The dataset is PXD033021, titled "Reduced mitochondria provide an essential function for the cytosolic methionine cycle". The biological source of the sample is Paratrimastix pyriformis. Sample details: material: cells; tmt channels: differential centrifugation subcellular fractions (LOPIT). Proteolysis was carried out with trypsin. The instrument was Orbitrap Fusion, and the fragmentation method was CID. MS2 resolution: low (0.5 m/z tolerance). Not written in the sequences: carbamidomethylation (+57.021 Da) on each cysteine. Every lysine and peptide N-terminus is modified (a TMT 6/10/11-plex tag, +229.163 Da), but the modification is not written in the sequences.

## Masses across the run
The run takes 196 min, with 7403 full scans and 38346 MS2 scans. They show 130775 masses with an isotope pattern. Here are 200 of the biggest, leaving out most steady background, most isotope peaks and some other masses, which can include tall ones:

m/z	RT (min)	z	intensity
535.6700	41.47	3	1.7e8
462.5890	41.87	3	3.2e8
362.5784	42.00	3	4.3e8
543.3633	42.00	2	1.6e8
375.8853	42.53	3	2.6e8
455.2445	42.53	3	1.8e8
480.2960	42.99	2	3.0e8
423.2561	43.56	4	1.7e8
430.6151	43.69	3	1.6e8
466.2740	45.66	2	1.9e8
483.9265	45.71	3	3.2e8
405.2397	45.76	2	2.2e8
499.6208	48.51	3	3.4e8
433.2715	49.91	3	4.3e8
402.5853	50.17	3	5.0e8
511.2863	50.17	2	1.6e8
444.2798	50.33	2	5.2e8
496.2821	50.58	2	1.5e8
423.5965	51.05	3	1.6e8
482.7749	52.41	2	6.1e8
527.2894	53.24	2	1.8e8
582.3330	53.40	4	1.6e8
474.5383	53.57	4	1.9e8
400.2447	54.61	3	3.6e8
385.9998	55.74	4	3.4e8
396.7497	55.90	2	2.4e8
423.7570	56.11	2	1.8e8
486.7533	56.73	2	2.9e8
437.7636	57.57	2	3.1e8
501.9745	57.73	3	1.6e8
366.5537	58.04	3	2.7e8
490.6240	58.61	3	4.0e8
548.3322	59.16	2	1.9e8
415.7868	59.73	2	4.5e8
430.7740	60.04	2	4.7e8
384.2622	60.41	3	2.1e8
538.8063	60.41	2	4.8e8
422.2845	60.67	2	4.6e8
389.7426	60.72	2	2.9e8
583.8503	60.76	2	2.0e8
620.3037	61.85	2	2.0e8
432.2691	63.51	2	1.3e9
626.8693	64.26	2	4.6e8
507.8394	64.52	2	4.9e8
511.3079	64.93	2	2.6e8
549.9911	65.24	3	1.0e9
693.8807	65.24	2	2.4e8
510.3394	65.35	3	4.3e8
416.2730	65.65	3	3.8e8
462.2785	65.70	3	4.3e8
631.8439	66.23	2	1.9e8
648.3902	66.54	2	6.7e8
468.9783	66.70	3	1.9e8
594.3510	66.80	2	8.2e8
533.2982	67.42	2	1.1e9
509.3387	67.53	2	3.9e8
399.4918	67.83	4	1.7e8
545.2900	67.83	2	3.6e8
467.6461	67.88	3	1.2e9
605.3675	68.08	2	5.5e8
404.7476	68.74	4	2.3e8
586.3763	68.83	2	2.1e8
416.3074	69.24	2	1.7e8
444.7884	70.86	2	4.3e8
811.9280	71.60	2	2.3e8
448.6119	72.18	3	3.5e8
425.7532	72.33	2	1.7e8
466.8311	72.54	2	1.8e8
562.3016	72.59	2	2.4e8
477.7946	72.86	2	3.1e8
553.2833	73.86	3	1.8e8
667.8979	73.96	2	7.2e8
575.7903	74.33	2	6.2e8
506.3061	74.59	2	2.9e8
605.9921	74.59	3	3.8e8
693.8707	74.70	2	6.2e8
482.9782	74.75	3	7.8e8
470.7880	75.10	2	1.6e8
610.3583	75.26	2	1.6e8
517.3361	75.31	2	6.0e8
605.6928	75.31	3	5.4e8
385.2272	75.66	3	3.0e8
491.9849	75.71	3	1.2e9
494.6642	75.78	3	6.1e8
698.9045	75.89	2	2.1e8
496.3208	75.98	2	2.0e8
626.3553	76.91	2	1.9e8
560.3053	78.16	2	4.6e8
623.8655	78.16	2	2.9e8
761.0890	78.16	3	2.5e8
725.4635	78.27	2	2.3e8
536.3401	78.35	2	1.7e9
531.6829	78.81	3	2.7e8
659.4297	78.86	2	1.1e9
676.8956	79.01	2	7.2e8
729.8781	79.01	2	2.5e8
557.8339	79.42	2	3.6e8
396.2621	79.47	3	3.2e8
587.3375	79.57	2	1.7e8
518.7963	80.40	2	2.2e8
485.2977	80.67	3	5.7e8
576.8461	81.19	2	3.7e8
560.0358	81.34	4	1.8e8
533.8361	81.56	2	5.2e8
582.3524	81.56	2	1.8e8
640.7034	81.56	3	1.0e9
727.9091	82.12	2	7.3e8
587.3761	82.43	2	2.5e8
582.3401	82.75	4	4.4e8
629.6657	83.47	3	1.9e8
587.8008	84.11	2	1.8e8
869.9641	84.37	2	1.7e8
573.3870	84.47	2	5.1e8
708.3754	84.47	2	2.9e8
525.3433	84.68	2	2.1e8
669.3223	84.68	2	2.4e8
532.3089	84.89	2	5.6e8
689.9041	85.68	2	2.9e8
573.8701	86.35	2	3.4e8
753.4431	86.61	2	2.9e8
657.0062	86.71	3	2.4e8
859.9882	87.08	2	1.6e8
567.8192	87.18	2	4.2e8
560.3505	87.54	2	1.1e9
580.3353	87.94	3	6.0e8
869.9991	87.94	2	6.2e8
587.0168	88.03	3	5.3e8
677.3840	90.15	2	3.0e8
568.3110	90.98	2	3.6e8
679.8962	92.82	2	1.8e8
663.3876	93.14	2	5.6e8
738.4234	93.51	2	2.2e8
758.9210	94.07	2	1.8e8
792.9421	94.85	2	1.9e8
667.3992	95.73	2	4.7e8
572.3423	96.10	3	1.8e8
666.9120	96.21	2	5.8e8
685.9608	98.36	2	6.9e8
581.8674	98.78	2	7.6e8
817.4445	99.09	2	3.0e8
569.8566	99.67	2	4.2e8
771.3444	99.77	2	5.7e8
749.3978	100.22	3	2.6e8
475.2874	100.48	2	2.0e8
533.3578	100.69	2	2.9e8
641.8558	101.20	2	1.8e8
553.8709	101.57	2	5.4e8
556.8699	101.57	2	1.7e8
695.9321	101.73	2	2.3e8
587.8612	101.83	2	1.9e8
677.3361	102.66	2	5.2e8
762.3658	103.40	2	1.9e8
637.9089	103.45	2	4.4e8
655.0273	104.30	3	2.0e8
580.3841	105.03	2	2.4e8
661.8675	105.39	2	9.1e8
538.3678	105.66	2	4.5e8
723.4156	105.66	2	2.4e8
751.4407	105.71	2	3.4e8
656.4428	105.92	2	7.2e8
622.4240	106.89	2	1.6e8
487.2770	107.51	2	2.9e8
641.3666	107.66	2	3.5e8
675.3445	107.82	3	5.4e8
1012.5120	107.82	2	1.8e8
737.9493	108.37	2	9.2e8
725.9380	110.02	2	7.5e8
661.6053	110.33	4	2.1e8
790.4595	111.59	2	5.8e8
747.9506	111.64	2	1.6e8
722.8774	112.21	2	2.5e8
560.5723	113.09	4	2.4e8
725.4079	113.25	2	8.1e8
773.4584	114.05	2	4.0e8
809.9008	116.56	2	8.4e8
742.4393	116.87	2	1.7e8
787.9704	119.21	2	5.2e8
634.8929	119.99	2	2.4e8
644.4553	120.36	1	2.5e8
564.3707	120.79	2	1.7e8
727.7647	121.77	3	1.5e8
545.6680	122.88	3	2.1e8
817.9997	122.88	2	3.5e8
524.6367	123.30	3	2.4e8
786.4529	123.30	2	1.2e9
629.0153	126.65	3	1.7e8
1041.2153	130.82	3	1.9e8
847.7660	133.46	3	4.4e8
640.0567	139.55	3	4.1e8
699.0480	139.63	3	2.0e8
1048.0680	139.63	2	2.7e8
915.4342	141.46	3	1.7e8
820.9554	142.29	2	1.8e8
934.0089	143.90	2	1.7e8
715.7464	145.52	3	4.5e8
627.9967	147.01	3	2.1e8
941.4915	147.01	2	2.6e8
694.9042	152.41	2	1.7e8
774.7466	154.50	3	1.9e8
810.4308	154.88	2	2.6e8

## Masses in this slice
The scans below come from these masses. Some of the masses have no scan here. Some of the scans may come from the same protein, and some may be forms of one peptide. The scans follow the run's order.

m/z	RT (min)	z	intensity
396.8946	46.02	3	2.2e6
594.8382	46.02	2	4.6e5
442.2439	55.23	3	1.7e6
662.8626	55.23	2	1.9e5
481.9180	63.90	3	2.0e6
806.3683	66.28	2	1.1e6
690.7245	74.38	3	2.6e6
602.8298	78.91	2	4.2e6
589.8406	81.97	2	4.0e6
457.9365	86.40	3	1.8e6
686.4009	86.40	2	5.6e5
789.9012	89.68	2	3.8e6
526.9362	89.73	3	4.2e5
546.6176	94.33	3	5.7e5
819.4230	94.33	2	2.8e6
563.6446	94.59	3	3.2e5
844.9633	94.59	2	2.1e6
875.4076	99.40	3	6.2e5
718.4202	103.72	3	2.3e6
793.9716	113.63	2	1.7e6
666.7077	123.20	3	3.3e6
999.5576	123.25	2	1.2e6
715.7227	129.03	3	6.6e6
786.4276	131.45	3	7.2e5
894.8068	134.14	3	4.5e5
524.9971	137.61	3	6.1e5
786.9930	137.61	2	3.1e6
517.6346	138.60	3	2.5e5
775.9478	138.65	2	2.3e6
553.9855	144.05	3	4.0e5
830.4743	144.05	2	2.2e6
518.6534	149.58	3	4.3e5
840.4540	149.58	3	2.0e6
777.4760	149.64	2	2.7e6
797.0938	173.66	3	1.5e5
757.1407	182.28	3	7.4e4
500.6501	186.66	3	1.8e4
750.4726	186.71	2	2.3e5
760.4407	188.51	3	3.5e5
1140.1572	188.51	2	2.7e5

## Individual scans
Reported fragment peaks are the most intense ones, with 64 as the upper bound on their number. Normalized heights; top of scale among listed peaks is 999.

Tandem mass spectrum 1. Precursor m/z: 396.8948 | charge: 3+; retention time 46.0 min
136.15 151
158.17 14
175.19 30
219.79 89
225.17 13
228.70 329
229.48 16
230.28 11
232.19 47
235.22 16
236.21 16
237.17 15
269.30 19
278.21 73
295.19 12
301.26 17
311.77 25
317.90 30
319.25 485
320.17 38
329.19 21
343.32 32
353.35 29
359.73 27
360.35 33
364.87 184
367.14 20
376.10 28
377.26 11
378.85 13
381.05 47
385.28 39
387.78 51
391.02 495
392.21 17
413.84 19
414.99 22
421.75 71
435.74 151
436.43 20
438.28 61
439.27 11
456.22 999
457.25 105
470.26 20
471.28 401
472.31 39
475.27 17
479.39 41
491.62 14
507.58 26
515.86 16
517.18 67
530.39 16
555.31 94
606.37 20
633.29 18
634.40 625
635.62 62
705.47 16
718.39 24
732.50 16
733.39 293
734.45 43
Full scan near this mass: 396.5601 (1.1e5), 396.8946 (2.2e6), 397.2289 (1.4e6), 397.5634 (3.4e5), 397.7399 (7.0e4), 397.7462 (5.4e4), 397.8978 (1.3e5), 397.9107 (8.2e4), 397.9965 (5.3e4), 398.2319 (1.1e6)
Annotation: 175.19 y1 +R; 232.19 y2 +G; 319.25 y3 +S; 456.22 y4 +H; 228.70 y4^2+; 555.31 y5 +V; 278.21 y5^2+; 718.39 y6 +Y; 359.73 y6^2+; 343.32 b1 +L; 471.28 b2 +Q; 634.40 b3 +Y; 733.39 b4 +V; 435.74 b5^2+ +H; 479.39 b6^2+ +S; 438.28 y4-H2O; 219.79 y4-H2O^2+; 391.02 prec-H2O^3+; 136.15 immonium Y; 439.27 y4-H2O iso1; 457.25 y4 iso1; 472.31 b2 iso1; 734.45 b4 iso1
Assignment: LQYVHSGR (99%)

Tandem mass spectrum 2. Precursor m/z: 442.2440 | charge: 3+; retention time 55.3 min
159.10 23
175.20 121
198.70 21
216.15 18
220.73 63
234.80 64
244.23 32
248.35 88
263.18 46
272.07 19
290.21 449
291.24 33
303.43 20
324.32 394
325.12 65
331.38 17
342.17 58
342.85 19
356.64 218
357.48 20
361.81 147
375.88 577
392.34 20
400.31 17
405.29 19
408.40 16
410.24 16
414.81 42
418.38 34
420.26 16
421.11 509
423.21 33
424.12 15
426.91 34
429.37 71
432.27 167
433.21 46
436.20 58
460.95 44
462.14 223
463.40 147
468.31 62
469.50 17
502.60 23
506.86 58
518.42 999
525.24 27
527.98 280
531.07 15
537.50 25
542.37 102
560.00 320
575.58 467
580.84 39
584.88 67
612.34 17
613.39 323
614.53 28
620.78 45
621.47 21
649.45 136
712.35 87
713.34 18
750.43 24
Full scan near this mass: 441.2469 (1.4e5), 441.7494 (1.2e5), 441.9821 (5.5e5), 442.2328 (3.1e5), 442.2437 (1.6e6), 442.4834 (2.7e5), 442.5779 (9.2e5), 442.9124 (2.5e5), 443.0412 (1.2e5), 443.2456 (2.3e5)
Annotation: 175.20 y1 +R; 290.21 y2 +D; 462.14 y4 +GD; 712.35 y6 +HL; 356.64 y6^2+; 392.34 y7^2+ +A; 429.37 b2 +AQ; 542.37 b3 +L; 613.39 b4 +A; 750.43 b5 +H; 375.88 b5^2+; 432.27 b6^2+ +L; 460.95 b7^2+ +G; 518.42 b8^2+ +D; 575.58 b9^2+ +D; 614.53 b4 iso1; 713.34 y6 iso1
Assignment: AQLAHLGDDR (99%)

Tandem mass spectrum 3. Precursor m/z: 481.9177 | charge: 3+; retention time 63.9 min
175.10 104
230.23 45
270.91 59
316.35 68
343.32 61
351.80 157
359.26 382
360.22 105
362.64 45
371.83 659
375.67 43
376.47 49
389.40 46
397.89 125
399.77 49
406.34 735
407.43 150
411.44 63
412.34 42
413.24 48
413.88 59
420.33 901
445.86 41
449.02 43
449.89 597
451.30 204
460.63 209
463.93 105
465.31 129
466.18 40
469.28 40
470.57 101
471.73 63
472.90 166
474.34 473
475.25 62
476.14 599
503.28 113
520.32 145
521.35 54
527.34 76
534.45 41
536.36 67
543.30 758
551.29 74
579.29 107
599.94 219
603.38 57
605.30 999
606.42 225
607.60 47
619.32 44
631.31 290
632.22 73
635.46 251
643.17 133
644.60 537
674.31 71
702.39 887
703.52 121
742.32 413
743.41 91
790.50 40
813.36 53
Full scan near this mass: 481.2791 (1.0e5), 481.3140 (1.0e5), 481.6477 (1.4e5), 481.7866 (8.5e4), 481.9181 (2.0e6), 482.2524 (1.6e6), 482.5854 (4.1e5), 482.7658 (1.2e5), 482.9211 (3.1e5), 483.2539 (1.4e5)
Annotation: 175.10 y1 +R; 359.26 y3 +LA; 474.34 y4 +D; 605.30 y5 +M; 742.32 y6 +H; 371.83 y6^2+; 813.36 y7 +A; 551.29 y9^2+ +CQ; 343.32 b1 +L; 503.28 b2 +C; 631.31 b3 +Q; 702.39 b4 +A; 351.80 b4^2+; 420.33 b5^2+ +H; 543.30 b7^2+ +MD; 599.94 b8^2+ +L; 635.46 b9^2+ +A; 603.38 a3; 476.14 prec-H2O^3+; 360.22 y3 iso1; 606.42 y5 iso1; 632.22 b3 iso1; 703.52 b4 iso1; 743.41 y6 iso1
Assignment: LCQAHMDLAR (99%)

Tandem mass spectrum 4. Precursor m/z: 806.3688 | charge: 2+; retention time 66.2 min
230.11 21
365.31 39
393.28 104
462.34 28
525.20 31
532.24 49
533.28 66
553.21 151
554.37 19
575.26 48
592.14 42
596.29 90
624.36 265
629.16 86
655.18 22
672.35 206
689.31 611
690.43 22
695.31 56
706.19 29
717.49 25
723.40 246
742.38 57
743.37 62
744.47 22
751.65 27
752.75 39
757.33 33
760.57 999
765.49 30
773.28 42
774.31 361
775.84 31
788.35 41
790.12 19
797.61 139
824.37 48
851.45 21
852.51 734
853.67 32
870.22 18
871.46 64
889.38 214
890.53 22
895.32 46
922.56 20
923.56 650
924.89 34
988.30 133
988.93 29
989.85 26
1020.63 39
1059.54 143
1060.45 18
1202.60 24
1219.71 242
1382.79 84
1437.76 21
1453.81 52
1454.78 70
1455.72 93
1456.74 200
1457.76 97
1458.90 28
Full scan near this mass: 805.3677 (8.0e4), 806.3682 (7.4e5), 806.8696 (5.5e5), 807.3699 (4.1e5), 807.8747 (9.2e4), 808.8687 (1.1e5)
Annotation: 592.14 y4; 689.31 y5 +P; 760.57 y6 +A; 889.38 y7 +E; 988.30 y8 +V; 1059.54 y9 +A; 1219.71 y10 +C; 393.28 b1 +Y; 553.21 b2 +C; 624.36 b3 +A; 723.40 b4 +V; 852.51 b5 +E; 923.56 b6 +A; 1020.63 b7 +P; 1437.76 b10 +PCC; 575.26 y4-NH3; 672.35 y5-NH3; 742.38 y6-H2O; 743.37 y6-NH3; 871.46 y7-H2O; 1202.60 y10-NH3; 365.31 a1; 596.29 a3; 824.37 a5; 797.61 prec-H2O^2+; 554.37 b2 iso1; 690.43 y5 iso1; 744.47 y6-NH3 iso1; 853.67 b5 iso1; 890.53 y7 iso1; 1060.45 y9 iso1
Assignment: YCAVEAPPCCR (99%)

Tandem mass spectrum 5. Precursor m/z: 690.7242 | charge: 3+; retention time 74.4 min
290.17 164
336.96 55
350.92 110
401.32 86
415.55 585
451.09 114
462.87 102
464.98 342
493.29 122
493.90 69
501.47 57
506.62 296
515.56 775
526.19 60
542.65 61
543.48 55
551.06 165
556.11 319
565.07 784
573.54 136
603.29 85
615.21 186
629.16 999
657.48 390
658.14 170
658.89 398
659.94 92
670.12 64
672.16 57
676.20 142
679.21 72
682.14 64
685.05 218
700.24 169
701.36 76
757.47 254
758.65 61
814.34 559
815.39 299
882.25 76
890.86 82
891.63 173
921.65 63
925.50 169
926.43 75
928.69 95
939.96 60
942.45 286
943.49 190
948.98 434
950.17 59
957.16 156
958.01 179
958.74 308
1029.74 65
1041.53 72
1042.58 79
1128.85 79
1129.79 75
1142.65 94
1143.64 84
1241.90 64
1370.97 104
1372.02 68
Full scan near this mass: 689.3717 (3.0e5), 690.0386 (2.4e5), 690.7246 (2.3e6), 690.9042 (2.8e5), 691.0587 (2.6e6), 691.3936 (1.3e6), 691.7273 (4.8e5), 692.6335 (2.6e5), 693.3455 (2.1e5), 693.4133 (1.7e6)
Annotation: 290.17 y2 +DR; 603.29 y5 +PSE; 700.24 y6 +P; 757.47 y7 +G; 814.34 y8 +G; 942.45 y9 +Q; 1041.53 y10 +V; 1142.65 y11 +T; 415.55 b3^2+ +KLE; 928.69 b4 +V; 464.98 b4^2+; 1029.74 b5 +T; 515.56 b5^2+; 1128.85 b6 +V; 565.07 b6^2+; 629.16 b7^2+ +Q; 657.48 b8^2+ +G; 1370.97 b9 +G; 890.86 b13^2+; 948.98 b14^2+ +D; 401.32 y3-H2O; 925.50 y9-NH3; 462.87 y9-H2O^2+; 882.25 b13-H2O^2+; 350.92 b2^2+ or y6^2+; 685.05 prec-H2O^3+; 701.36 y6 iso1; 758.65 y7 iso1; 815.39 y8 iso1; 926.43 y9-NH3 iso1; 943.49 y9 iso1; 1143.64 y11 iso1; 1372.02 b9 iso1
Assignment: KLEVTVQGGPPSEDR (99%)

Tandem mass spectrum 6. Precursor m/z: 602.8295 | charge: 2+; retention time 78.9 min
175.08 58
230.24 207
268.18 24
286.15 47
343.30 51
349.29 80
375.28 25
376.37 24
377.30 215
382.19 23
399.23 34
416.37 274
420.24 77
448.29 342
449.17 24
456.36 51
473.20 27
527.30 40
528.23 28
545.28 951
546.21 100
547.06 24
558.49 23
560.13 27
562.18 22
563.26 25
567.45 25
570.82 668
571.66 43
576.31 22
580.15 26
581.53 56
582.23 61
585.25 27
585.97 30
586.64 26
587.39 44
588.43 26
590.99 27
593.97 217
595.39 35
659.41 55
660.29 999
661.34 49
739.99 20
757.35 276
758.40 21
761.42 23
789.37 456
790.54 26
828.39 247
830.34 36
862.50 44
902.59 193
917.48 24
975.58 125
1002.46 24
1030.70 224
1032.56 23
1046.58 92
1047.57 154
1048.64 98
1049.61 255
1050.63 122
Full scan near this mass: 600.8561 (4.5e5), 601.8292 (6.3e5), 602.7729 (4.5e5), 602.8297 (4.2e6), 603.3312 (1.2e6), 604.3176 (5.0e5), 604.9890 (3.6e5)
Annotation: 175.08 y1 +R; 416.37 y3 +LQ; 660.29 y5 +DE; 757.35 y6 +P; 828.39 y7 +A; 377.30 b1 +F; 448.29 b2 +A; 789.37 b5 +PDE; 902.59 b6 +L; 1030.70 b7 +Q; 286.15 y2-NH3; 399.23 y3-NH3; 349.29 a1; 420.24 a2; 761.42 a5; 545.28 y4 or b3; 593.97 prec-H2O^2+; 449.17 b2 iso1; 661.34 y5 iso1; 758.40 y6 iso1; 790.54 b5 iso1
Assignment: FAPDELQR (99%)

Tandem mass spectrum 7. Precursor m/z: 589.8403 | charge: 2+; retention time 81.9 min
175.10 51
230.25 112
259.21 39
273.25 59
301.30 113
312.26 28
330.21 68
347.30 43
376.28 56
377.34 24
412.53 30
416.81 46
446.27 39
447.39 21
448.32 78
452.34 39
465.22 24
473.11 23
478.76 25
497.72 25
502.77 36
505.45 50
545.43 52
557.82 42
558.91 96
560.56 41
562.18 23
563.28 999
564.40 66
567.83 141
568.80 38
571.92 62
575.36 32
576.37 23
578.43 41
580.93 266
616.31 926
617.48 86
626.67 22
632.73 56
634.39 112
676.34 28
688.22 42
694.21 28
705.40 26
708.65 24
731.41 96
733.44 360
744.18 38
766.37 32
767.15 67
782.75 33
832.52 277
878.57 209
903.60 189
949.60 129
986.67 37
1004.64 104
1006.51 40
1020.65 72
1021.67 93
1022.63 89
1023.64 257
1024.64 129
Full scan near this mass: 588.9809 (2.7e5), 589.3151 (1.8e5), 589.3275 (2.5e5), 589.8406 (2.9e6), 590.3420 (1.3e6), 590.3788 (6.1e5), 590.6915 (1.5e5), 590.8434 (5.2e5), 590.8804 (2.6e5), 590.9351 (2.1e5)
Annotation: 175.10 y1 +R; 347.30 y3 +AT; 446.27 y4 +V; 616.31 y6 +AV; 731.41 y7 +D; 878.57 y8 +F; 301.30 b1 +A; 448.32 b2 +F; 563.28 b3 +D; 634.39 b4 +A; 733.44 b5 +V; 832.52 b6 +V; 903.60 b7 +A; 1004.64 b8 +T; 259.21 y2-NH3; 330.21 y3-NH3; 986.67 b8-H2O; 580.93 prec-H2O^2+; 564.40 b3 iso1; 617.48 y6 iso1
Assignment: AFDAVVATR (99%)

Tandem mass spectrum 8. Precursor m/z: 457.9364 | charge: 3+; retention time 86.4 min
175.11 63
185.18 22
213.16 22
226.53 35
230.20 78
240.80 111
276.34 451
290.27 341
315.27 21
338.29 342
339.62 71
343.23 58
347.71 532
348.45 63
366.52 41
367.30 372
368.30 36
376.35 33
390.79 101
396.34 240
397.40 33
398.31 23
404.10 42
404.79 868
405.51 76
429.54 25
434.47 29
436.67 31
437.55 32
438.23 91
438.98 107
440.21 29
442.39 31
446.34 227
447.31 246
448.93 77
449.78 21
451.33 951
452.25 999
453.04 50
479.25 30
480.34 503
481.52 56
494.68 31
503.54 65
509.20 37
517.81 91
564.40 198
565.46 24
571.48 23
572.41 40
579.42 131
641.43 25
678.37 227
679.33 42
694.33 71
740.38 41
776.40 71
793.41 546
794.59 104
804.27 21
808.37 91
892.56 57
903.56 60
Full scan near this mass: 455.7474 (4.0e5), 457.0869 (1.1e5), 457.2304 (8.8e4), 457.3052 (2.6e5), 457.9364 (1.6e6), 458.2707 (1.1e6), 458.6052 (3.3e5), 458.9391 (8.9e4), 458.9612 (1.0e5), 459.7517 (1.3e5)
Annotation: 175.11 y1 +R; 338.29 y2 +Y; 451.33 y3 +L; 564.40 y4 +L; 678.37 y5 +N; 793.41 y6 +D; 892.56 y7 +V; 367.30 b1 +H; 480.34 b2 +L; 240.80 b2^2+; 579.42 b3 +V; 290.27 b3^2+; 347.71 b4^2+ +D; 808.37 b5 +N; 404.79 b5^2+; 517.81 b7^2+ +LL; 903.56 b6-H2O; 438.23 y7-NH3^2+ or y7-H2O^2+; 368.30 b1 iso1; 481.52 b2 iso1; 565.46 y4 iso1; 679.33 y5 iso1; 794.59 y6 iso1
Assignment: HLVDNLLYR (99%)

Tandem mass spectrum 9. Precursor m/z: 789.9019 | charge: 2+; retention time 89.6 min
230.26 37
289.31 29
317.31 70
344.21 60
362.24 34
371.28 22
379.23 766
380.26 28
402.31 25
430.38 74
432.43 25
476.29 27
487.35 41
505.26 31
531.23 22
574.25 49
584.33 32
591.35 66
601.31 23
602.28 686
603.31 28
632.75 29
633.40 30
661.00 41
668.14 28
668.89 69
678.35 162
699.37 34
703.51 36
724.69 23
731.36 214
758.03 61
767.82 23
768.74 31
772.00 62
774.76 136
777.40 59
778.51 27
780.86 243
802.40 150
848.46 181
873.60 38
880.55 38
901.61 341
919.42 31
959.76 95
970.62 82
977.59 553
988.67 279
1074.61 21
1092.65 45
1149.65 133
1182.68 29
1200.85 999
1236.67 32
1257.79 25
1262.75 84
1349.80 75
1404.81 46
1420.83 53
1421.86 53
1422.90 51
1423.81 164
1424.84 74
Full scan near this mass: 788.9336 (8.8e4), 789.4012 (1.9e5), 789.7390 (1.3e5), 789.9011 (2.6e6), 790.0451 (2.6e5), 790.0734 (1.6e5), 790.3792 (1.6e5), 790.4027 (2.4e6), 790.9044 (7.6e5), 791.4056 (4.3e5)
Annotation: 379.23 y3 +GFR; 591.35 y5 +PD; 678.35 y6 +S; 777.40 y7 +V; 848.46 y8 +A; 977.59 y9 +E; 1092.65 y10 +D; 1149.65 y11 +G; 1262.75 y12 +L; 317.31 b1 +S; 430.38 b2 +L; 487.35 b3 +G; 602.28 b4 +D; 731.36 b5 +E; 802.40 b6 +A; 901.61 b7 +V; 988.67 b8 +S; 1200.85 b10 +PD; 1257.79 b11 +G; 1404.81 b12 +F; 362.24 y3-NH3; 476.29 y4-H2O; 1074.61 y10-H2O; 584.33 b4-H2O; 970.62 b8-H2O; 1182.68 b10-H2O; 289.31 a1; 402.31 a2; 703.51 a5; 873.60 a7; 780.86 prec-H2O^2+; 380.26 y3 iso1; 603.31 b4 iso1; 778.51 y7 iso1
Assignment: SLGDEAVSPDGFR (99%)

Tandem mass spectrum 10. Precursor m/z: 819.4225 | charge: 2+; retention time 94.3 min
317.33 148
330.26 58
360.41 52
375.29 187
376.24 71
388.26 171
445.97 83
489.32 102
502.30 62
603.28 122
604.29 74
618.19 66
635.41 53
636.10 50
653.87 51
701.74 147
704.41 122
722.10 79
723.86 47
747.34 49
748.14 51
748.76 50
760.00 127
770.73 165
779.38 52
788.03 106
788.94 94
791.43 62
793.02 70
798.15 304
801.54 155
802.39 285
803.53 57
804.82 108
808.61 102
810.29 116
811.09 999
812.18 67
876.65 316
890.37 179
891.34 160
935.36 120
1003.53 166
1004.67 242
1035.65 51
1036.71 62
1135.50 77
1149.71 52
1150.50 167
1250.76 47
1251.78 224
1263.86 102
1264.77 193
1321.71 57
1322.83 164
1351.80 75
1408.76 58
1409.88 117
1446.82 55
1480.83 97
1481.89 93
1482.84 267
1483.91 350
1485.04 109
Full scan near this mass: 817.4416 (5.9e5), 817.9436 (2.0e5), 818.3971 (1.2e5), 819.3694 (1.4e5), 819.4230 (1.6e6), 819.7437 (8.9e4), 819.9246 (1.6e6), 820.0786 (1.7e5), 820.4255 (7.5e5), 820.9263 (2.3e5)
Annotation: 375.29 y3 +SLR; 635.41 y5 +ME; 1035.65 y9; 1149.71 y10 +N; 1250.76 y11 +T; 1321.71 y12 +A; 317.33 b1 +S; 388.26 b2 +A; 489.32 b3 +T; 603.28 b4 +N; 704.41 b5 +T; 890.37 b7 +DA; 1003.53 b8 +I; 1446.82 b12-NH3; 360.41 a2; 791.43 a6; 801.54 y7-H2O or b6-H2O; 802.39 b6-NH3 or y7-NH3; 810.29 prec-H2O^2+
Assignment: SATNTDAIMESLR (99%)

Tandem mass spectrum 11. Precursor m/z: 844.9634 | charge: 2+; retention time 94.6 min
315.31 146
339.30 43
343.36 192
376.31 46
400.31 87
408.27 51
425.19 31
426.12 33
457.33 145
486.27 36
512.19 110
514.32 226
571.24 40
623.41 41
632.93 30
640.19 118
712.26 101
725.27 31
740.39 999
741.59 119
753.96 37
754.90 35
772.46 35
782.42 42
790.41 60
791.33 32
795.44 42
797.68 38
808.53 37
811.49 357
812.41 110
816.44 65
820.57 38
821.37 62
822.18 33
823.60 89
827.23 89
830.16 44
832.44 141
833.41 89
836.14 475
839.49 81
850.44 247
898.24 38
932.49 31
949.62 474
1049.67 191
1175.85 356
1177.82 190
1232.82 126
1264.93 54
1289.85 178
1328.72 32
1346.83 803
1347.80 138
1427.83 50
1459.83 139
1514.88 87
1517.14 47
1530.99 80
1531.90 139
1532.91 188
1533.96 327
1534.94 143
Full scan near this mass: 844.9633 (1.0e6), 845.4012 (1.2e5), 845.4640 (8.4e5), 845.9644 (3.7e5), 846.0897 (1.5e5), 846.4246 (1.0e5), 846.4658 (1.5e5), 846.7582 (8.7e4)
Annotation: 425.19 y3 +YSR; 512.19 y4 +S; 640.19 y5 +Q; 850.44 y7 +PL; 426.12 y7^2+; 949.62 y8 +V; 1175.85 y10 +PE; 1232.82 y11 +G; 1289.85 y12 +G; 1346.83 y13 +G; 343.36 b1 +I; 400.31 b2 +G; 457.33 b3 +G; 514.32 b4 +G; 740.39 b6 +PE; 839.49 b7 +V; 1049.67 b9 +PL; 1177.82 b10 +Q; 1264.93 b11 +S; 1427.83 b12 +Y; 1514.88 b13 +S; 408.27 y3-NH3; 623.41 y5-NH3; 832.44 y7-H2O; 932.49 y8-NH3; 1328.72 y13-H2O; 315.31 a1; 836.14 prec-H2O^2+; 741.59 b6 iso1; 833.41 y7-H2O iso1; 1347.80 y13 iso1
Assignment: IGGGPEVPLQSYSR (99%)

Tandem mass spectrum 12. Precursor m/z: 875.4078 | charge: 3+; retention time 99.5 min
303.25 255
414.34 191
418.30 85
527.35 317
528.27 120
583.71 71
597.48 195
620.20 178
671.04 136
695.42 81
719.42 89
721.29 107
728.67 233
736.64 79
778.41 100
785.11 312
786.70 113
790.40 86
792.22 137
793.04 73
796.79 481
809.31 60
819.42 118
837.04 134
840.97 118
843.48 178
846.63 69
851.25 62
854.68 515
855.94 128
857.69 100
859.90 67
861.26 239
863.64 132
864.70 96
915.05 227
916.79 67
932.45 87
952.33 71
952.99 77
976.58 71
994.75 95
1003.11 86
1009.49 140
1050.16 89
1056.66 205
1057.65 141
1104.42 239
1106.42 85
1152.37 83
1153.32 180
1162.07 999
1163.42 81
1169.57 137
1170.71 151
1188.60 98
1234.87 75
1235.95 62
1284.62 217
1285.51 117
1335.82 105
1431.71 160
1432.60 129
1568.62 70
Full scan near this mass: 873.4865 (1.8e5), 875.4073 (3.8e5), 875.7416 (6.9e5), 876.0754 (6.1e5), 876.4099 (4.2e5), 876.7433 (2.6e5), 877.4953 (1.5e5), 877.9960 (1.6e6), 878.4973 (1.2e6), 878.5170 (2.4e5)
Annotation: 303.25 y2 +QR; 418.30 y3 +D; 620.20 y5 +SD; 721.29 y6 +T; 792.22 y7 +A; 1009.49 y9 +GC; 1169.57 y10 +C; 1284.62 y11 +D; 1431.71 y12 +F; 1568.62 y13 +H; 785.11 y13^2+; 915.05 y15^2+ +PY; 1106.42 y19^2+; 414.34 b2 +AI; 527.35 b3 +L; 695.42 b5 +PA; 796.79 b6 +T; 1056.66 b8 +PY; 597.48 b9^2+ +H; 671.04 b10^2+ +F; 728.67 b11^2+ +D; 837.04 b13^2+ +CG; 1003.11 b16^2+ +CAT; 1104.42 b18^2+ +SD; 719.42 b11-H2O^2+; 528.27 b3 iso1; 793.04 y7 iso1; 1057.65 b8 iso1; 1285.51 y11 iso1; 1432.60 y12 iso1
Assignment: AILPATPYHFDCGCATSDDQR (99%)

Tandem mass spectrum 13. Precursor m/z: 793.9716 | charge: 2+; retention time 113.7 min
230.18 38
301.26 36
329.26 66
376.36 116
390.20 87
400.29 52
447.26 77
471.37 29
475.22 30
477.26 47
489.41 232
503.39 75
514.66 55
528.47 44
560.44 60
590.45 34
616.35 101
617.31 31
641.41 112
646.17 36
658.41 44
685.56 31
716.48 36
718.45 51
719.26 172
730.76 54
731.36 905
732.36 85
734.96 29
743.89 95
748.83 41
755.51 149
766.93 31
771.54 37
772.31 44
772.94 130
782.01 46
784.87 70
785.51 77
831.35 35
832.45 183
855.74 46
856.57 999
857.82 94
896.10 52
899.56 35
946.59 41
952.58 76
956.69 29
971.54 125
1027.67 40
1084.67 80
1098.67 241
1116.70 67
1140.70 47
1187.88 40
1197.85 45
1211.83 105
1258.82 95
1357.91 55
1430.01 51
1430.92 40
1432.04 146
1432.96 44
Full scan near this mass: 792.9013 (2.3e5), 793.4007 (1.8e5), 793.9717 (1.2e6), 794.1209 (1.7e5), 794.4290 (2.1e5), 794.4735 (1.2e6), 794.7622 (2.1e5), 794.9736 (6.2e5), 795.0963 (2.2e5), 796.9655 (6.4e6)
Annotation: 376.36 y1 +K; 447.26 y2 +A; 560.44 y3 +L; 856.57 y6 +PAQ; 971.54 y7 +D; 1084.67 y8 +L; 1197.85 y9 +L; 390.20 b1 +C; 503.39 b2 +L; 616.35 b3 +L; 731.36 b4 +D; 899.56 b6 +PA; 1027.67 b7 +Q; 1140.70 b8 +L; 1211.83 b9 +A; 475.22 a2; 617.31 b3 iso1; 732.36 b4 iso1
Assignment: CLLDPAQLAK (99%)

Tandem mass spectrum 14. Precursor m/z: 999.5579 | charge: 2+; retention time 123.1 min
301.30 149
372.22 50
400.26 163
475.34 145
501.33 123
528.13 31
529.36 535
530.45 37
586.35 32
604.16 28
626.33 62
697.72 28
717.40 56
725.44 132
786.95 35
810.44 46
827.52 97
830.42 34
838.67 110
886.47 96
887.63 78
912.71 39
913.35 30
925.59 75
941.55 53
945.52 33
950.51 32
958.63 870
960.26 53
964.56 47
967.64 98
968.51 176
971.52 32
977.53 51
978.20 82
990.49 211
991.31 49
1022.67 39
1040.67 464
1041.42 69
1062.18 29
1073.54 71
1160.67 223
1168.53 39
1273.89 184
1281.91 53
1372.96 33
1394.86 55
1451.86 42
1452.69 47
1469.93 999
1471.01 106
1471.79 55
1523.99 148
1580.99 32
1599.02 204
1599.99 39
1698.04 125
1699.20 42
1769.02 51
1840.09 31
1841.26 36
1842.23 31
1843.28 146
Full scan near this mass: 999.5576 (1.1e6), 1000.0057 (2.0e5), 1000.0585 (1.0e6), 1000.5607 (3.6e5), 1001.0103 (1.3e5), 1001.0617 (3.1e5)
Annotation: 475.34 y4; 717.40 y6 +LE; 830.42 y7 +L; 958.63 y9 +AG; 1073.54 y10 +D; 1160.67 y11 +S; 1273.89 y12 +L; 1372.96 y13 +V; 1469.93 y14 +P; 1599.02 y15 +E; 1698.04 y16 +V; 301.30 b1 +A; 400.26 b2 +V; 529.36 b3 +E; 626.33 b4 +P; 725.44 b5 +V; 838.67 b6 +L; 925.59 b7 +S; 1040.67 b8 +D; 1168.53 b10 +AG; 1281.91 b11 +L; 1394.86 b12 +L; 1523.99 b13 +E; 586.35 y5-H2O; 941.55 y9-NH3; 1451.86 y14-H2O; 1580.99 y15-H2O; 1022.67 b8-H2O; 372.22 a2; 501.33 a3; 697.72 a5; 990.49 prec-H2O^2+; 530.45 b3 iso1; 1471.01 y14 iso1; 1599.99 y15 iso1; 1699.20 y16 iso1
Assignment: AVEPVLSDAGLLEATQR (99%)

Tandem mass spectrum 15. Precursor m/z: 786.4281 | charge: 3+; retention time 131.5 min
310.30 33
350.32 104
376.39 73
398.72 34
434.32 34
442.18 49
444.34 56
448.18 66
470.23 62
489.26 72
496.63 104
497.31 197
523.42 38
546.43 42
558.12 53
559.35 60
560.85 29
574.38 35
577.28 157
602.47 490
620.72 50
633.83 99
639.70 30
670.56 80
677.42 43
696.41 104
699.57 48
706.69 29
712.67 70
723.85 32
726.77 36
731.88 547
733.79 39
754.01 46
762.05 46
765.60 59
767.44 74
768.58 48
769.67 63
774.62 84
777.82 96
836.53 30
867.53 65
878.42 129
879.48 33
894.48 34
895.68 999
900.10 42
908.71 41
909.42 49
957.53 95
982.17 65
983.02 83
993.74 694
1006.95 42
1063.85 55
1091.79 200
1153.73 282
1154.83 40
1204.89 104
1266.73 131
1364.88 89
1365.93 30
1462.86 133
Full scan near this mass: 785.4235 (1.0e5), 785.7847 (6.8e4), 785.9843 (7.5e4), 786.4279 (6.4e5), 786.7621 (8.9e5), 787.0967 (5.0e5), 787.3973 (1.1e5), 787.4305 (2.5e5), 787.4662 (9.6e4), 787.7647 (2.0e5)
Annotation: 444.34 y4; 559.35 y5 +D; 696.41 y6 +H; 767.44 y7 +A; 993.74 y9 +PE; 497.31 y9^2+; 1153.73 y10 +C; 577.28 y10^2+; 1266.73 y11 +L; 633.83 y11^2+; 1462.86 y13 +PV; 489.26 b2 +MQ; 602.47 b3 +L; 699.57 b4 +P; 350.32 b4^2+; 895.68 b6 +PV; 1091.79 b8 +PV; 1204.89 b9 +L; 1364.88 b10 +C; 900.10 b14^2+; 957.53 b15^2+ +D; 574.38 a3; 731.88 y13^2+ or b11^2+; 768.58 y7 iso1; 1154.83 y10 iso1
Assignment: MQLPPVPVLCPEAHDVLGR (99%)

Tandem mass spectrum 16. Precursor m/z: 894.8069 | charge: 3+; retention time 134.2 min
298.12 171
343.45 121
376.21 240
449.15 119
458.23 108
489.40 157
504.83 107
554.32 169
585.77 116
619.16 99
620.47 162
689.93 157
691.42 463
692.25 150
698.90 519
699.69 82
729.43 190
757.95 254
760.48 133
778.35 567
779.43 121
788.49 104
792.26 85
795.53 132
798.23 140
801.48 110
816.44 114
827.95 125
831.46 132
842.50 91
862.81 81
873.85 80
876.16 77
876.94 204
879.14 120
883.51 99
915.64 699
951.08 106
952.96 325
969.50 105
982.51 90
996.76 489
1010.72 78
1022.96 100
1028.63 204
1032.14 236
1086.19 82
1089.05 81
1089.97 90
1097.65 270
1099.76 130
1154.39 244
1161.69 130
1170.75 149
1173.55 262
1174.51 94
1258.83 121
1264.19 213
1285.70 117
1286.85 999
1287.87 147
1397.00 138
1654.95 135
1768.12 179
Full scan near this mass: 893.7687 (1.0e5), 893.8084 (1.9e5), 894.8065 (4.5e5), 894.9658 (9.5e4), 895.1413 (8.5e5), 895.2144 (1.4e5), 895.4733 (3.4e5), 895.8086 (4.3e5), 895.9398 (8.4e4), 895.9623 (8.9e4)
Annotation: 376.21 y1 +K; 489.40 y2 +L; 620.47 y3 +M; 691.42 y4 +A; 778.35 y5 +S; 915.64 y6 +H; 458.23 y6^2+; 1028.63 y7 +L; 1099.76 y8 +A; 1397.00 y11 +PEA; 698.90 y11^2+; 343.45 b1 +I; 795.53 b4 +CEY; 969.50 b6 +SS; 1173.55 b8 +FG; 1286.85 b9 +L; 1654.95 b13; 827.95 b13^2+; 1768.12 b14 +L; 952.96 b15^2+ +H; 996.76 b16^2+ +S; 1032.14 b17^2+ +A; 1097.65 b18^2+ +M; 1154.39 b19^2+ +L; 760.48 y5-H2O; 1010.72 y7-H2O; 689.93 y11-H2O^2+; 1161.69 y19-H2O^2+; 1170.75 y9 or y19^2+; 692.25 y4 iso1; 779.43 y5 iso1; 1174.51 b8 iso1; 1287.87 b9 iso1
Assignment: ICEYSSFGLPEAALHSAMLK (99%)

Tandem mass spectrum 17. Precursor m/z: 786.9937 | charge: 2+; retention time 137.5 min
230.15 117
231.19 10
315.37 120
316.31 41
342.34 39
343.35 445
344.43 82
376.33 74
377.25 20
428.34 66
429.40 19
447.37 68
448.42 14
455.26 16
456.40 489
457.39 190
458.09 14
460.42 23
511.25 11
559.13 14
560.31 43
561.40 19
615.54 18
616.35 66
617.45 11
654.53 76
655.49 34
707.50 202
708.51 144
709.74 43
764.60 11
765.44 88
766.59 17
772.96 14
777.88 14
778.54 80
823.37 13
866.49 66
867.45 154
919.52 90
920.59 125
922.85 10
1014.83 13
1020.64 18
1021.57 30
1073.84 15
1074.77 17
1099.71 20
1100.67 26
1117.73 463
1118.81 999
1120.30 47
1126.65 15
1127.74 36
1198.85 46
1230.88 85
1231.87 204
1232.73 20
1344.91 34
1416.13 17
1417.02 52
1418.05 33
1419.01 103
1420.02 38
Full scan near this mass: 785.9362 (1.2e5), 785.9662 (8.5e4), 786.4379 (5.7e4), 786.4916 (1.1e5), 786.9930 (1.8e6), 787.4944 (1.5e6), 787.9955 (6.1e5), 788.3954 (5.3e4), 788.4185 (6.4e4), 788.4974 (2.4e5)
Annotation: 376.33 y1 +K; 447.37 y2 +A; 560.31 y3 +L; 707.50 y4 +F; 919.52 y6 +PD; 460.42 y6^2+; 1117.73 y8 +PT; 1230.88 y9 +I; 343.35 b1 +I; 456.40 b2 +I; 654.53 b4 +PT; 866.49 b6 +PD; 1099.71 y8-H2O; 1100.67 y8-NH3; 315.37 a1; 428.34 a2; 377.25 y1 iso1; 448.42 y2 iso1; 457.39 b2 iso1; 561.40 y3 iso1; 655.49 b4 iso1
Assignment: IIPTPDFLAK (99%)

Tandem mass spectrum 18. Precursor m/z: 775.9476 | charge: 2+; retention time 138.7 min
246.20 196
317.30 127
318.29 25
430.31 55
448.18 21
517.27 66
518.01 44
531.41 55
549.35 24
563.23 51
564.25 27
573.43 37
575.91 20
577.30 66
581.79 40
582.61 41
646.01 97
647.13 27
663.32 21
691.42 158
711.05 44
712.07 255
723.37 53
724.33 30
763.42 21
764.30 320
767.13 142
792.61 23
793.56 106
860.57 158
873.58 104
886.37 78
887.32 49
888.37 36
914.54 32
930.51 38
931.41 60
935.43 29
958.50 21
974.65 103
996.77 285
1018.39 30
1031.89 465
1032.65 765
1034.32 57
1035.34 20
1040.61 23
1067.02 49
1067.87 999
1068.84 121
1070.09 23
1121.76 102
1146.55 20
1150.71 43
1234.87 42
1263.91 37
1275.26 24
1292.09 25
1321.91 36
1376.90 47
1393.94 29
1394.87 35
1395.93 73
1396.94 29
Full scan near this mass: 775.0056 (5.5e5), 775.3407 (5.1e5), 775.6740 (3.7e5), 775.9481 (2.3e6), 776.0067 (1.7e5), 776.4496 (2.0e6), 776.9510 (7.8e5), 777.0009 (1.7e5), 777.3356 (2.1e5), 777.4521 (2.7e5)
Annotation: 763.42 y7; 860.57 y8 +P; 974.65 y9 +N; 1121.76 y10 +F; 1234.87 y11 +L; 317.30 b1 +S; 430.31 b2 +L; 577.30 b3 +F; 691.42 b4 +N; 1150.71 b9; 1376.90 b11 +IL; 914.54 b7-H2O; 549.35 a3; 767.13 prec-H2O^2+
Assignment: SLFNPGSFAILR (90%)

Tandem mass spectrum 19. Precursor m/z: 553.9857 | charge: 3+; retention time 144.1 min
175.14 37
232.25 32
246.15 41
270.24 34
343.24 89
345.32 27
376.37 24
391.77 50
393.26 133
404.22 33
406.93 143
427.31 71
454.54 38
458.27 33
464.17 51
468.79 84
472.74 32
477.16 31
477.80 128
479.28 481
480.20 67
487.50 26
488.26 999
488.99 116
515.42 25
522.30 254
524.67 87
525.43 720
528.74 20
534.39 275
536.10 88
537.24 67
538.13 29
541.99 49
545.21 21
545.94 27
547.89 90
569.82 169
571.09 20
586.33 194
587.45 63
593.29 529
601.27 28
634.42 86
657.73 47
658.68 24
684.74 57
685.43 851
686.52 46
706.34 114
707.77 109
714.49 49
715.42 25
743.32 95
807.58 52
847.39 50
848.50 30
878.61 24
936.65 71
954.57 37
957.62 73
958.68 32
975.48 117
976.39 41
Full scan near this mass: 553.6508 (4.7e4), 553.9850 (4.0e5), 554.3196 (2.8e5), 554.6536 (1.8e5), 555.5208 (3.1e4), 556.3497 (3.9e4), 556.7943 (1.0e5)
Annotation: 175.14 y1 +R; 246.15 y2 +A; 393.26 y3 +F; 522.30 y4 +E; 593.29 y5 +A; 706.34 y6 +L; 404.22 y7^2+ +T; 975.48 y9 +PA; 488.26 y9^2+; 515.42 b2 +WV; 586.33 b3 +A; 685.43 b4 +V; 343.24 b4^2+; 427.31 b6^2+ +PA; 954.57 b7 +T; 477.80 b7^2+; 534.39 b8^2+ +L; 569.82 b9^2+ +A; 634.42 b10^2+ +E; 707.77 b11^2+ +F; 743.32 b12^2+ +A; 479.28 y9-H2O^2+; 468.79 b7-H2O^2+; 525.43 b8-H2O^2+; 547.89 prec-H2O^3+; 587.45 b3 iso1; 686.52 b4 iso1; 976.39 y9 iso1
Assignment: WVAVPATLAEFAR (99%)

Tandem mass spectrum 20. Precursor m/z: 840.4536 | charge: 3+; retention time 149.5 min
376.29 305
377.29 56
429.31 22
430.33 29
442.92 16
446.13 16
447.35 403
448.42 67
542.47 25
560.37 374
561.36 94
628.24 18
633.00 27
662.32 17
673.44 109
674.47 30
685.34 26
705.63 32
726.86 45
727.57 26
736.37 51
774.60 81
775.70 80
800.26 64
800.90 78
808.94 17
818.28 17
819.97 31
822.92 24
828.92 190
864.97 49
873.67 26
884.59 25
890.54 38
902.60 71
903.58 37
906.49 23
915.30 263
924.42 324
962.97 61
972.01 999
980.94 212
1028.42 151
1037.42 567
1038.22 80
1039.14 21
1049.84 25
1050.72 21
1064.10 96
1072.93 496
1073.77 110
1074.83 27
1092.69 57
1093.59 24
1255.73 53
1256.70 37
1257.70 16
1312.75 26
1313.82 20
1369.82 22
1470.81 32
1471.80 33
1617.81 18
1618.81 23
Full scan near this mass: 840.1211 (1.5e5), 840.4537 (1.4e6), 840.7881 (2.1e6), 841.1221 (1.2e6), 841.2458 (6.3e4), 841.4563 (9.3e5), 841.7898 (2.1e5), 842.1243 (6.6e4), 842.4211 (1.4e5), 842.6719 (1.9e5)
Annotation: 376.29 y1 +K; 447.35 y2 +A; 560.37 y3 +L; 673.44 y4 +L; 774.60 y5 +T; 902.60 y6 +Q; 1049.84 y7 +F; 633.00 y10^2+ +GGT; 662.32 b4; 890.54 b6 +LD; 1092.69 b8 +SD; 1255.73 b9 +Y; 1312.75 b10 +G; 1369.82 b11 +G; 685.34 b11^2+; 1470.81 b12 +T; 1617.81 b13 +F; 924.42 b15^2+ +QT; 980.94 b16^2+ +L; 1037.42 b17^2+ +L; 1072.93 b18^2+ +A; 429.31 y2-H2O; 542.47 y3-H2O; 884.59 y6-H2O; 726.86 b12-H2O^2+; 915.30 b15-H2O^2+; 377.29 y1 iso1; 448.42 y2 iso1; 561.36 y3 iso1; 674.47 y4 iso1; 903.58 y6 iso1; 1050.72 y7 iso1; 1093.59 b8 iso1; 1256.70 b9 iso1; 1313.82 b10 iso1; 1471.80 b12 iso1
Assignment: TVTMLDSDYGGTFQTLLAK (99%)

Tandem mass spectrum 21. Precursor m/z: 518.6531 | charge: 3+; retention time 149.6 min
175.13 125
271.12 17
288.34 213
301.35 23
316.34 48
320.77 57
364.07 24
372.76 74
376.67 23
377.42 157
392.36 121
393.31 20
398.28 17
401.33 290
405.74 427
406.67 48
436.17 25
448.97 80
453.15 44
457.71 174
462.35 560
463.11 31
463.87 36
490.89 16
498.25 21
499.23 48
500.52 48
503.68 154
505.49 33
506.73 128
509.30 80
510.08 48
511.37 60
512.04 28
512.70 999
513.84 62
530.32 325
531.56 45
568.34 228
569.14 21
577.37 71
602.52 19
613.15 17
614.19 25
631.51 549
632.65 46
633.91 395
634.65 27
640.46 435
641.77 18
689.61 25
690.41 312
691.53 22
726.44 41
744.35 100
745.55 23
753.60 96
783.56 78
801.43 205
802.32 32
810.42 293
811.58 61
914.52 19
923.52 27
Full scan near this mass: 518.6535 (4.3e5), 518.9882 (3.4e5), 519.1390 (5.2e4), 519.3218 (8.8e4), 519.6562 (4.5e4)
Annotation: 175.13 y1 +R; 288.34 y2 +L; 401.33 y3 +L; 530.32 y4 +E; 631.51 y5 +T; 744.35 y6 +L; 372.76 y6^2+; 801.43 y7 +G; 914.52 y8 +L; 457.71 y8^2+; 301.35 b1 +A; 398.28 b2 +P; 511.37 b3 +L; 640.46 b4 +E; 753.60 b5 +L; 377.42 b5^2+; 810.42 b6 +G; 405.74 b6^2+; 923.52 b7 +L; 462.35 b7^2+; 577.37 b9^2+ +TE; 633.91 b10^2+ +L; 690.41 b11^2+ +L; 392.36 y7-H2O^2+; 448.97 y8-H2O^2+; 568.34 b9-H2O^2+; 632.65 y5 iso1; 802.32 y7 iso1; 811.58 b6 iso1
Assignment: APLELGLTELLR (99%)

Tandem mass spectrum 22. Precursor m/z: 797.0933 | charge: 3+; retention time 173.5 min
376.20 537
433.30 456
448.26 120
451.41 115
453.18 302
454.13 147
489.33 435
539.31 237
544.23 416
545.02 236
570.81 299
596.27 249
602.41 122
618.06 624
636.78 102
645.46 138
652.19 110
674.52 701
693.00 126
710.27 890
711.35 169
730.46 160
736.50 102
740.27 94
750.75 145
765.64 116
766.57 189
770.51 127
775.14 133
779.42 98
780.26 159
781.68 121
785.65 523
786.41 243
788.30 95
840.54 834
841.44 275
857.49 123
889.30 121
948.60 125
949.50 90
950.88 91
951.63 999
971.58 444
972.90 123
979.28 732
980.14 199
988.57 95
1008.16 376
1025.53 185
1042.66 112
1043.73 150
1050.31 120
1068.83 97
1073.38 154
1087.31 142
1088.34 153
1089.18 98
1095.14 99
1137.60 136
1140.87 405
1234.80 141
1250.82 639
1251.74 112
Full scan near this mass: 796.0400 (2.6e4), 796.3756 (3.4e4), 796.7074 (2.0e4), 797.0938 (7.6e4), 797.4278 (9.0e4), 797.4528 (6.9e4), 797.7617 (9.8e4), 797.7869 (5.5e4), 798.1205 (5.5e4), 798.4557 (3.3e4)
Annotation: 376.20 y1 +K; 433.30 y2 +G; 596.27 y3 +Y; 710.27 y4 +N; 857.49 y5 +F; 971.58 y6 +N; 1042.66 y7 +A; 652.19 y9^2+ +FL; 770.51 b5; 1087.31 b8 +MDA; 544.23 b8^2+; 618.06 b9^2+ +F; 674.52 b10^2+ +L; 840.54 b13^2+ +ANF; 979.28 b15^2+ +NY; 1025.53 y7-NH3; 711.35 y4 iso1
Assignment: ILADQMDAFLANFNYGK (99%)

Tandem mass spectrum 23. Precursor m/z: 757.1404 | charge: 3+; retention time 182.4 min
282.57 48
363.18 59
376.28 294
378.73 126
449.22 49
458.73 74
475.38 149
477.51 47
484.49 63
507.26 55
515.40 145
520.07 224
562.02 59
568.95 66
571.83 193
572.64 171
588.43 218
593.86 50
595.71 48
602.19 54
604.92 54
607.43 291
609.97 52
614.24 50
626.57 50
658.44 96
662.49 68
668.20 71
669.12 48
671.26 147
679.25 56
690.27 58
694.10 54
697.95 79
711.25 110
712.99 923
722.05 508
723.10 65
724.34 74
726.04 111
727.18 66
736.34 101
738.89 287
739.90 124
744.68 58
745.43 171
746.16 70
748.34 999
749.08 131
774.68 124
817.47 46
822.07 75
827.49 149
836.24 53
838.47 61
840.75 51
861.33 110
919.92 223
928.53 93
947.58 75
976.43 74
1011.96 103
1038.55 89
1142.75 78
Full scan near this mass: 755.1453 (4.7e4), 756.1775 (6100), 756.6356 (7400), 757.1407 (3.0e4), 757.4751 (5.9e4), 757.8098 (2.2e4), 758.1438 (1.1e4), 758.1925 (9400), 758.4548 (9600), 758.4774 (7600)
Annotation: 376.28 y1 +K; 475.38 y2 +V; 588.43 y3 +L; 378.73 y5^2+ +PA; 827.49 y6 +A; 928.53 y7 +T; 515.40 b7^2+; 1142.75 b8 +L; 571.83 b8^2+; 607.43 b9^2+ +A; 671.26 b10^2+ +Q; 722.05 b11^2+ +T; 520.07 y8-H2O^2+; 712.99 b11-H2O^2+; 748.34 b12-H2O^2+
Assignment: FVQLAQLLAQTAPALVK (99%)

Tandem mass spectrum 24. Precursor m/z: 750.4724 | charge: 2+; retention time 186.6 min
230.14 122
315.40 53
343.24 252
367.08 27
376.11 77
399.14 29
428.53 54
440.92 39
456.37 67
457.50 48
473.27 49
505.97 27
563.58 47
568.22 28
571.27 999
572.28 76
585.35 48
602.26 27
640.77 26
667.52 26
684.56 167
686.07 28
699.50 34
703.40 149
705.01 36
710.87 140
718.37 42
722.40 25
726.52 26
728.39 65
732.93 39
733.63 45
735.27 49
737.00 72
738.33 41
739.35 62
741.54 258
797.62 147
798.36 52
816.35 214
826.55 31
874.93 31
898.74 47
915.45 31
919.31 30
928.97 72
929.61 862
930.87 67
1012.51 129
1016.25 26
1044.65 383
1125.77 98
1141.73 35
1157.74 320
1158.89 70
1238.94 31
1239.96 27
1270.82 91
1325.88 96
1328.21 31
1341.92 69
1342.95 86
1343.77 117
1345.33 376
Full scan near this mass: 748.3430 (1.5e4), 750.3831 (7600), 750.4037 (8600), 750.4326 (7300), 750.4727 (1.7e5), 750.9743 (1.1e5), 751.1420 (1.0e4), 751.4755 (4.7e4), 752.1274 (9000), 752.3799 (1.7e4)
Annotation: 602.26 y5; 703.40 y6 +T; 816.35 y7 +I; 929.61 y8 +L; 1044.65 y9 +D; 1157.74 y10 +I; 343.24 b1 +L; 456.37 b2 +I; 571.27 b3 +D; 684.56 b4 +L; 797.62 b5 +I; 898.74 b6 +T; 1012.51 b7 +N; 1125.77 b8 +L; 1238.94 b9 +L; 1325.88 b10 +S; 585.35 y5-NH3; 315.40 a1; 428.53 a2; 741.54 prec-H2O^2+; 572.28 b3 iso1; 1158.89 y10 iso1; 1239.96 b9 iso1
Assignment: LIDLITNLLSR (99%)

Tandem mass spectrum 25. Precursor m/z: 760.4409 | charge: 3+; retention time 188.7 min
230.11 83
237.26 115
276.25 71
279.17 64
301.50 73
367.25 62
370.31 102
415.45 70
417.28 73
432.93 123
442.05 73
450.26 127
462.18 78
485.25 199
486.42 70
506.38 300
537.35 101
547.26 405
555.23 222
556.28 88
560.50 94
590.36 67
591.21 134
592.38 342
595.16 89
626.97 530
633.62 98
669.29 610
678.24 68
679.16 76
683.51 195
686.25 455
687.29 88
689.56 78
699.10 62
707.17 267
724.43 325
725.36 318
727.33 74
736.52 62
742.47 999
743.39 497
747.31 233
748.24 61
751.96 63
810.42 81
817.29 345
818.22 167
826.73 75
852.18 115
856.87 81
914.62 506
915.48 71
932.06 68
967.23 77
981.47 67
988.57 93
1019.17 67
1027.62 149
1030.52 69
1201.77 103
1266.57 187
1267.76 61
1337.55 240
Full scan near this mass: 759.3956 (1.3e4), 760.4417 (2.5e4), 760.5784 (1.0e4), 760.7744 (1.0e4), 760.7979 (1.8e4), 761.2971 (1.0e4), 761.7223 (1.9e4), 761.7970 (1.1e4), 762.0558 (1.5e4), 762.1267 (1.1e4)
Annotation: 417.28 y3 +LER; 817.29 y7; 914.62 y8 +P; 1027.62 y9 +L; 555.23 b3 +LPD; 506.38 b7^2+; 626.97 b9^2+ +QL; 683.51 b10^2+ +L; 932.06 b15^2+; 988.57 b16^2+ +L; 537.35 b3-H2O; 556.28 b3 iso1; 818.22 y7 iso1; 915.48 y8 iso1
Assignment: LPDLTLEQLLPALSELER (90%)

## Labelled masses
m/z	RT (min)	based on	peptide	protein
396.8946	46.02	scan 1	LQYVHSGR	E3 ubiquitin-protein ligase (A0ABQ8UGX6)
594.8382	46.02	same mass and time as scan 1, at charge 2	LQYVHSGR	E3 ubiquitin-protein ligase (A0ABQ8UGX6)
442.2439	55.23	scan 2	AQLAHLGDDR	E3 ubiquitin-protein ligase (A0ABQ8UGX6)
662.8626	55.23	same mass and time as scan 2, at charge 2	AQLAHLGDDR	E3 ubiquitin-protein ligase (A0ABQ8UGX6)
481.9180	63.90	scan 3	LCQAHMDLAR	E3 ubiquitin-protein ligase (A0ABQ8UGX6)
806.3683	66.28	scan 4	YCAVEAPPCCR	E3 ubiquitin-protein ligase (A0ABQ8UGX6)
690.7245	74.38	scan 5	KLEVTVQGGPPSEDR	E3 ubiquitin-protein ligase (A0ABQ8UGX6)
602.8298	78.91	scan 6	FAPDELQR	E3 ubiquitin-protein ligase (A0ABQ8UGX6)
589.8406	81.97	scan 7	AFDAVVATR	E3 ubiquitin-protein ligase (A0ABQ8UGX6)
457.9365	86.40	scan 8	HLVDNLLYR	E3 ubiquitin-protein ligase (A0ABQ8UGX6)
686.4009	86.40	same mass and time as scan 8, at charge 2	HLVDNLLYR	E3 ubiquitin-protein ligase (A0ABQ8UGX6)
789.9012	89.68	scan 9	SLGDEAVSPDGFR	E3 ubiquitin-protein ligase (A0ABQ8UGX6)
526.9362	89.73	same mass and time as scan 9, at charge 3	SLGDEAVSPDGFR	E3 ubiquitin-protein ligase (A0ABQ8UGX6)
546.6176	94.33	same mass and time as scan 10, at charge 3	SATNTDAIMESLR	E3 ubiquitin-protein ligase (A0ABQ8UGX6)
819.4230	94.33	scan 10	SATNTDAIMESLR	E3 ubiquitin-protein ligase (A0ABQ8UGX6)
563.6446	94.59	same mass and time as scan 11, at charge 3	IGGGPEVPLQSYSR	E3 ubiquitin-protein ligase (A0ABQ8UGX6)
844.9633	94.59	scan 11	IGGGPEVPLQSYSR	E3 ubiquitin-protein ligase (A0ABQ8UGX6)
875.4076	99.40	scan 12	AILPATPYHFDCGCATSDDQR	E3 ubiquitin-protein ligase (A0ABQ8UGX6)
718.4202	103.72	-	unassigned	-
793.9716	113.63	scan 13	CLLDPAQLAK	E3 ubiquitin-protein ligase (A0ABQ8UGX6)
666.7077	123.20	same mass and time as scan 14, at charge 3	AVEPVLSDAGLLEATQR	E3 ubiquitin-protein ligase (A0ABQ8UGX6)
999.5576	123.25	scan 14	AVEPVLSDAGLLEATQR	E3 ubiquitin-protein ligase (A0ABQ8UGX6)
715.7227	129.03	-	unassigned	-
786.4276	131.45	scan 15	MQLPPVPVLCPEAHDVLGR	E3 ubiquitin-protein ligase (A0ABQ8UGX6)
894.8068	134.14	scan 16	ICEYSSFGLPEAALHSAMLK	E3 ubiquitin-protein ligase (A0ABQ8UGX6)
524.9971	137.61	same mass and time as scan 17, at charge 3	IIPTPDFLAK	E3 ubiquitin-protein ligase (A0ABQ8UGX6)
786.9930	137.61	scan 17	IIPTPDFLAK	E3 ubiquitin-protein ligase (A0ABQ8UGX6)
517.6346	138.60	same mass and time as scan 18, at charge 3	SLFNPGSFAILR	E3 ubiquitin-protein ligase (A0ABQ8UGX6)
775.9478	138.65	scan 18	SLFNPGSFAILR	E3 ubiquitin-protein ligase (A0ABQ8UGX6)
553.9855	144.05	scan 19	WVAVPATLAEFAR	E3 ubiquitin-protein ligase (A0ABQ8UGX6)
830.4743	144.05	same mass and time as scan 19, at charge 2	WVAVPATLAEFAR	E3 ubiquitin-protein ligase (A0ABQ8UGX6)
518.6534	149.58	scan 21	APLELGLTELLR	E3 ubiquitin-protein ligase (A0ABQ8UGX6)
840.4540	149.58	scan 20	TVTMLDSDYGGTFQTLLAK	E3 ubiquitin-protein ligase (A0ABQ8UGX6)
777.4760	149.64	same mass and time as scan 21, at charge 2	APLELGLTELLR	E3 ubiquitin-protein ligase (A0ABQ8UGX6)
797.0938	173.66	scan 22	ILADQMDAFLANFNYGK	E3 ubiquitin-protein ligase (A0ABQ8UGX6)
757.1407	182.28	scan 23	FVQLAQLLAQTAPALVK	E3 ubiquitin-protein ligase (A0ABQ8UGX6)
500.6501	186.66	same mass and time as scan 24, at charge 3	LIDLITNLLSR	E3 ubiquitin-protein ligase (A0ABQ8UGX6)
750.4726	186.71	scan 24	LIDLITNLLSR	E3 ubiquitin-protein ligase (A0ABQ8UGX6)
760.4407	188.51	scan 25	LPDLTLEQLLPALSELER	E3 ubiquitin-protein ligase (A0ABQ8UGX6)
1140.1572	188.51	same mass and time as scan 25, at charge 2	LPDLTLEQLLPALSELER	E3 ubiquitin-protein ligase (A0ABQ8UGX6)

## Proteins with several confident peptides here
- Scans 1, 2, 3, 4, 5, 6, 7, 8, 9, 10, 11, 12, 13, 14, 15, 16, 17, 18, 19, 20, 21, 22, 23, 24 and 25: 25 peptides of E3 ubiquitin-protein ligase (PAPYR_5673, A0ABQ8UGX6). These scans cover residues 6-16, 34-53, 391-401, 484-510, 657-675, 802-831, 1899-1906, 2074-2086, 2612-2628, 2812-2821, 2915-2927, 3079-3088, 3687-3695, 3726-3734, 3808-3820, 4163-4170, 4327-4351, 4407-4427, 4551-4567, 4964-4975, 5334-5347 and 5930-5948 of its 5991 residues.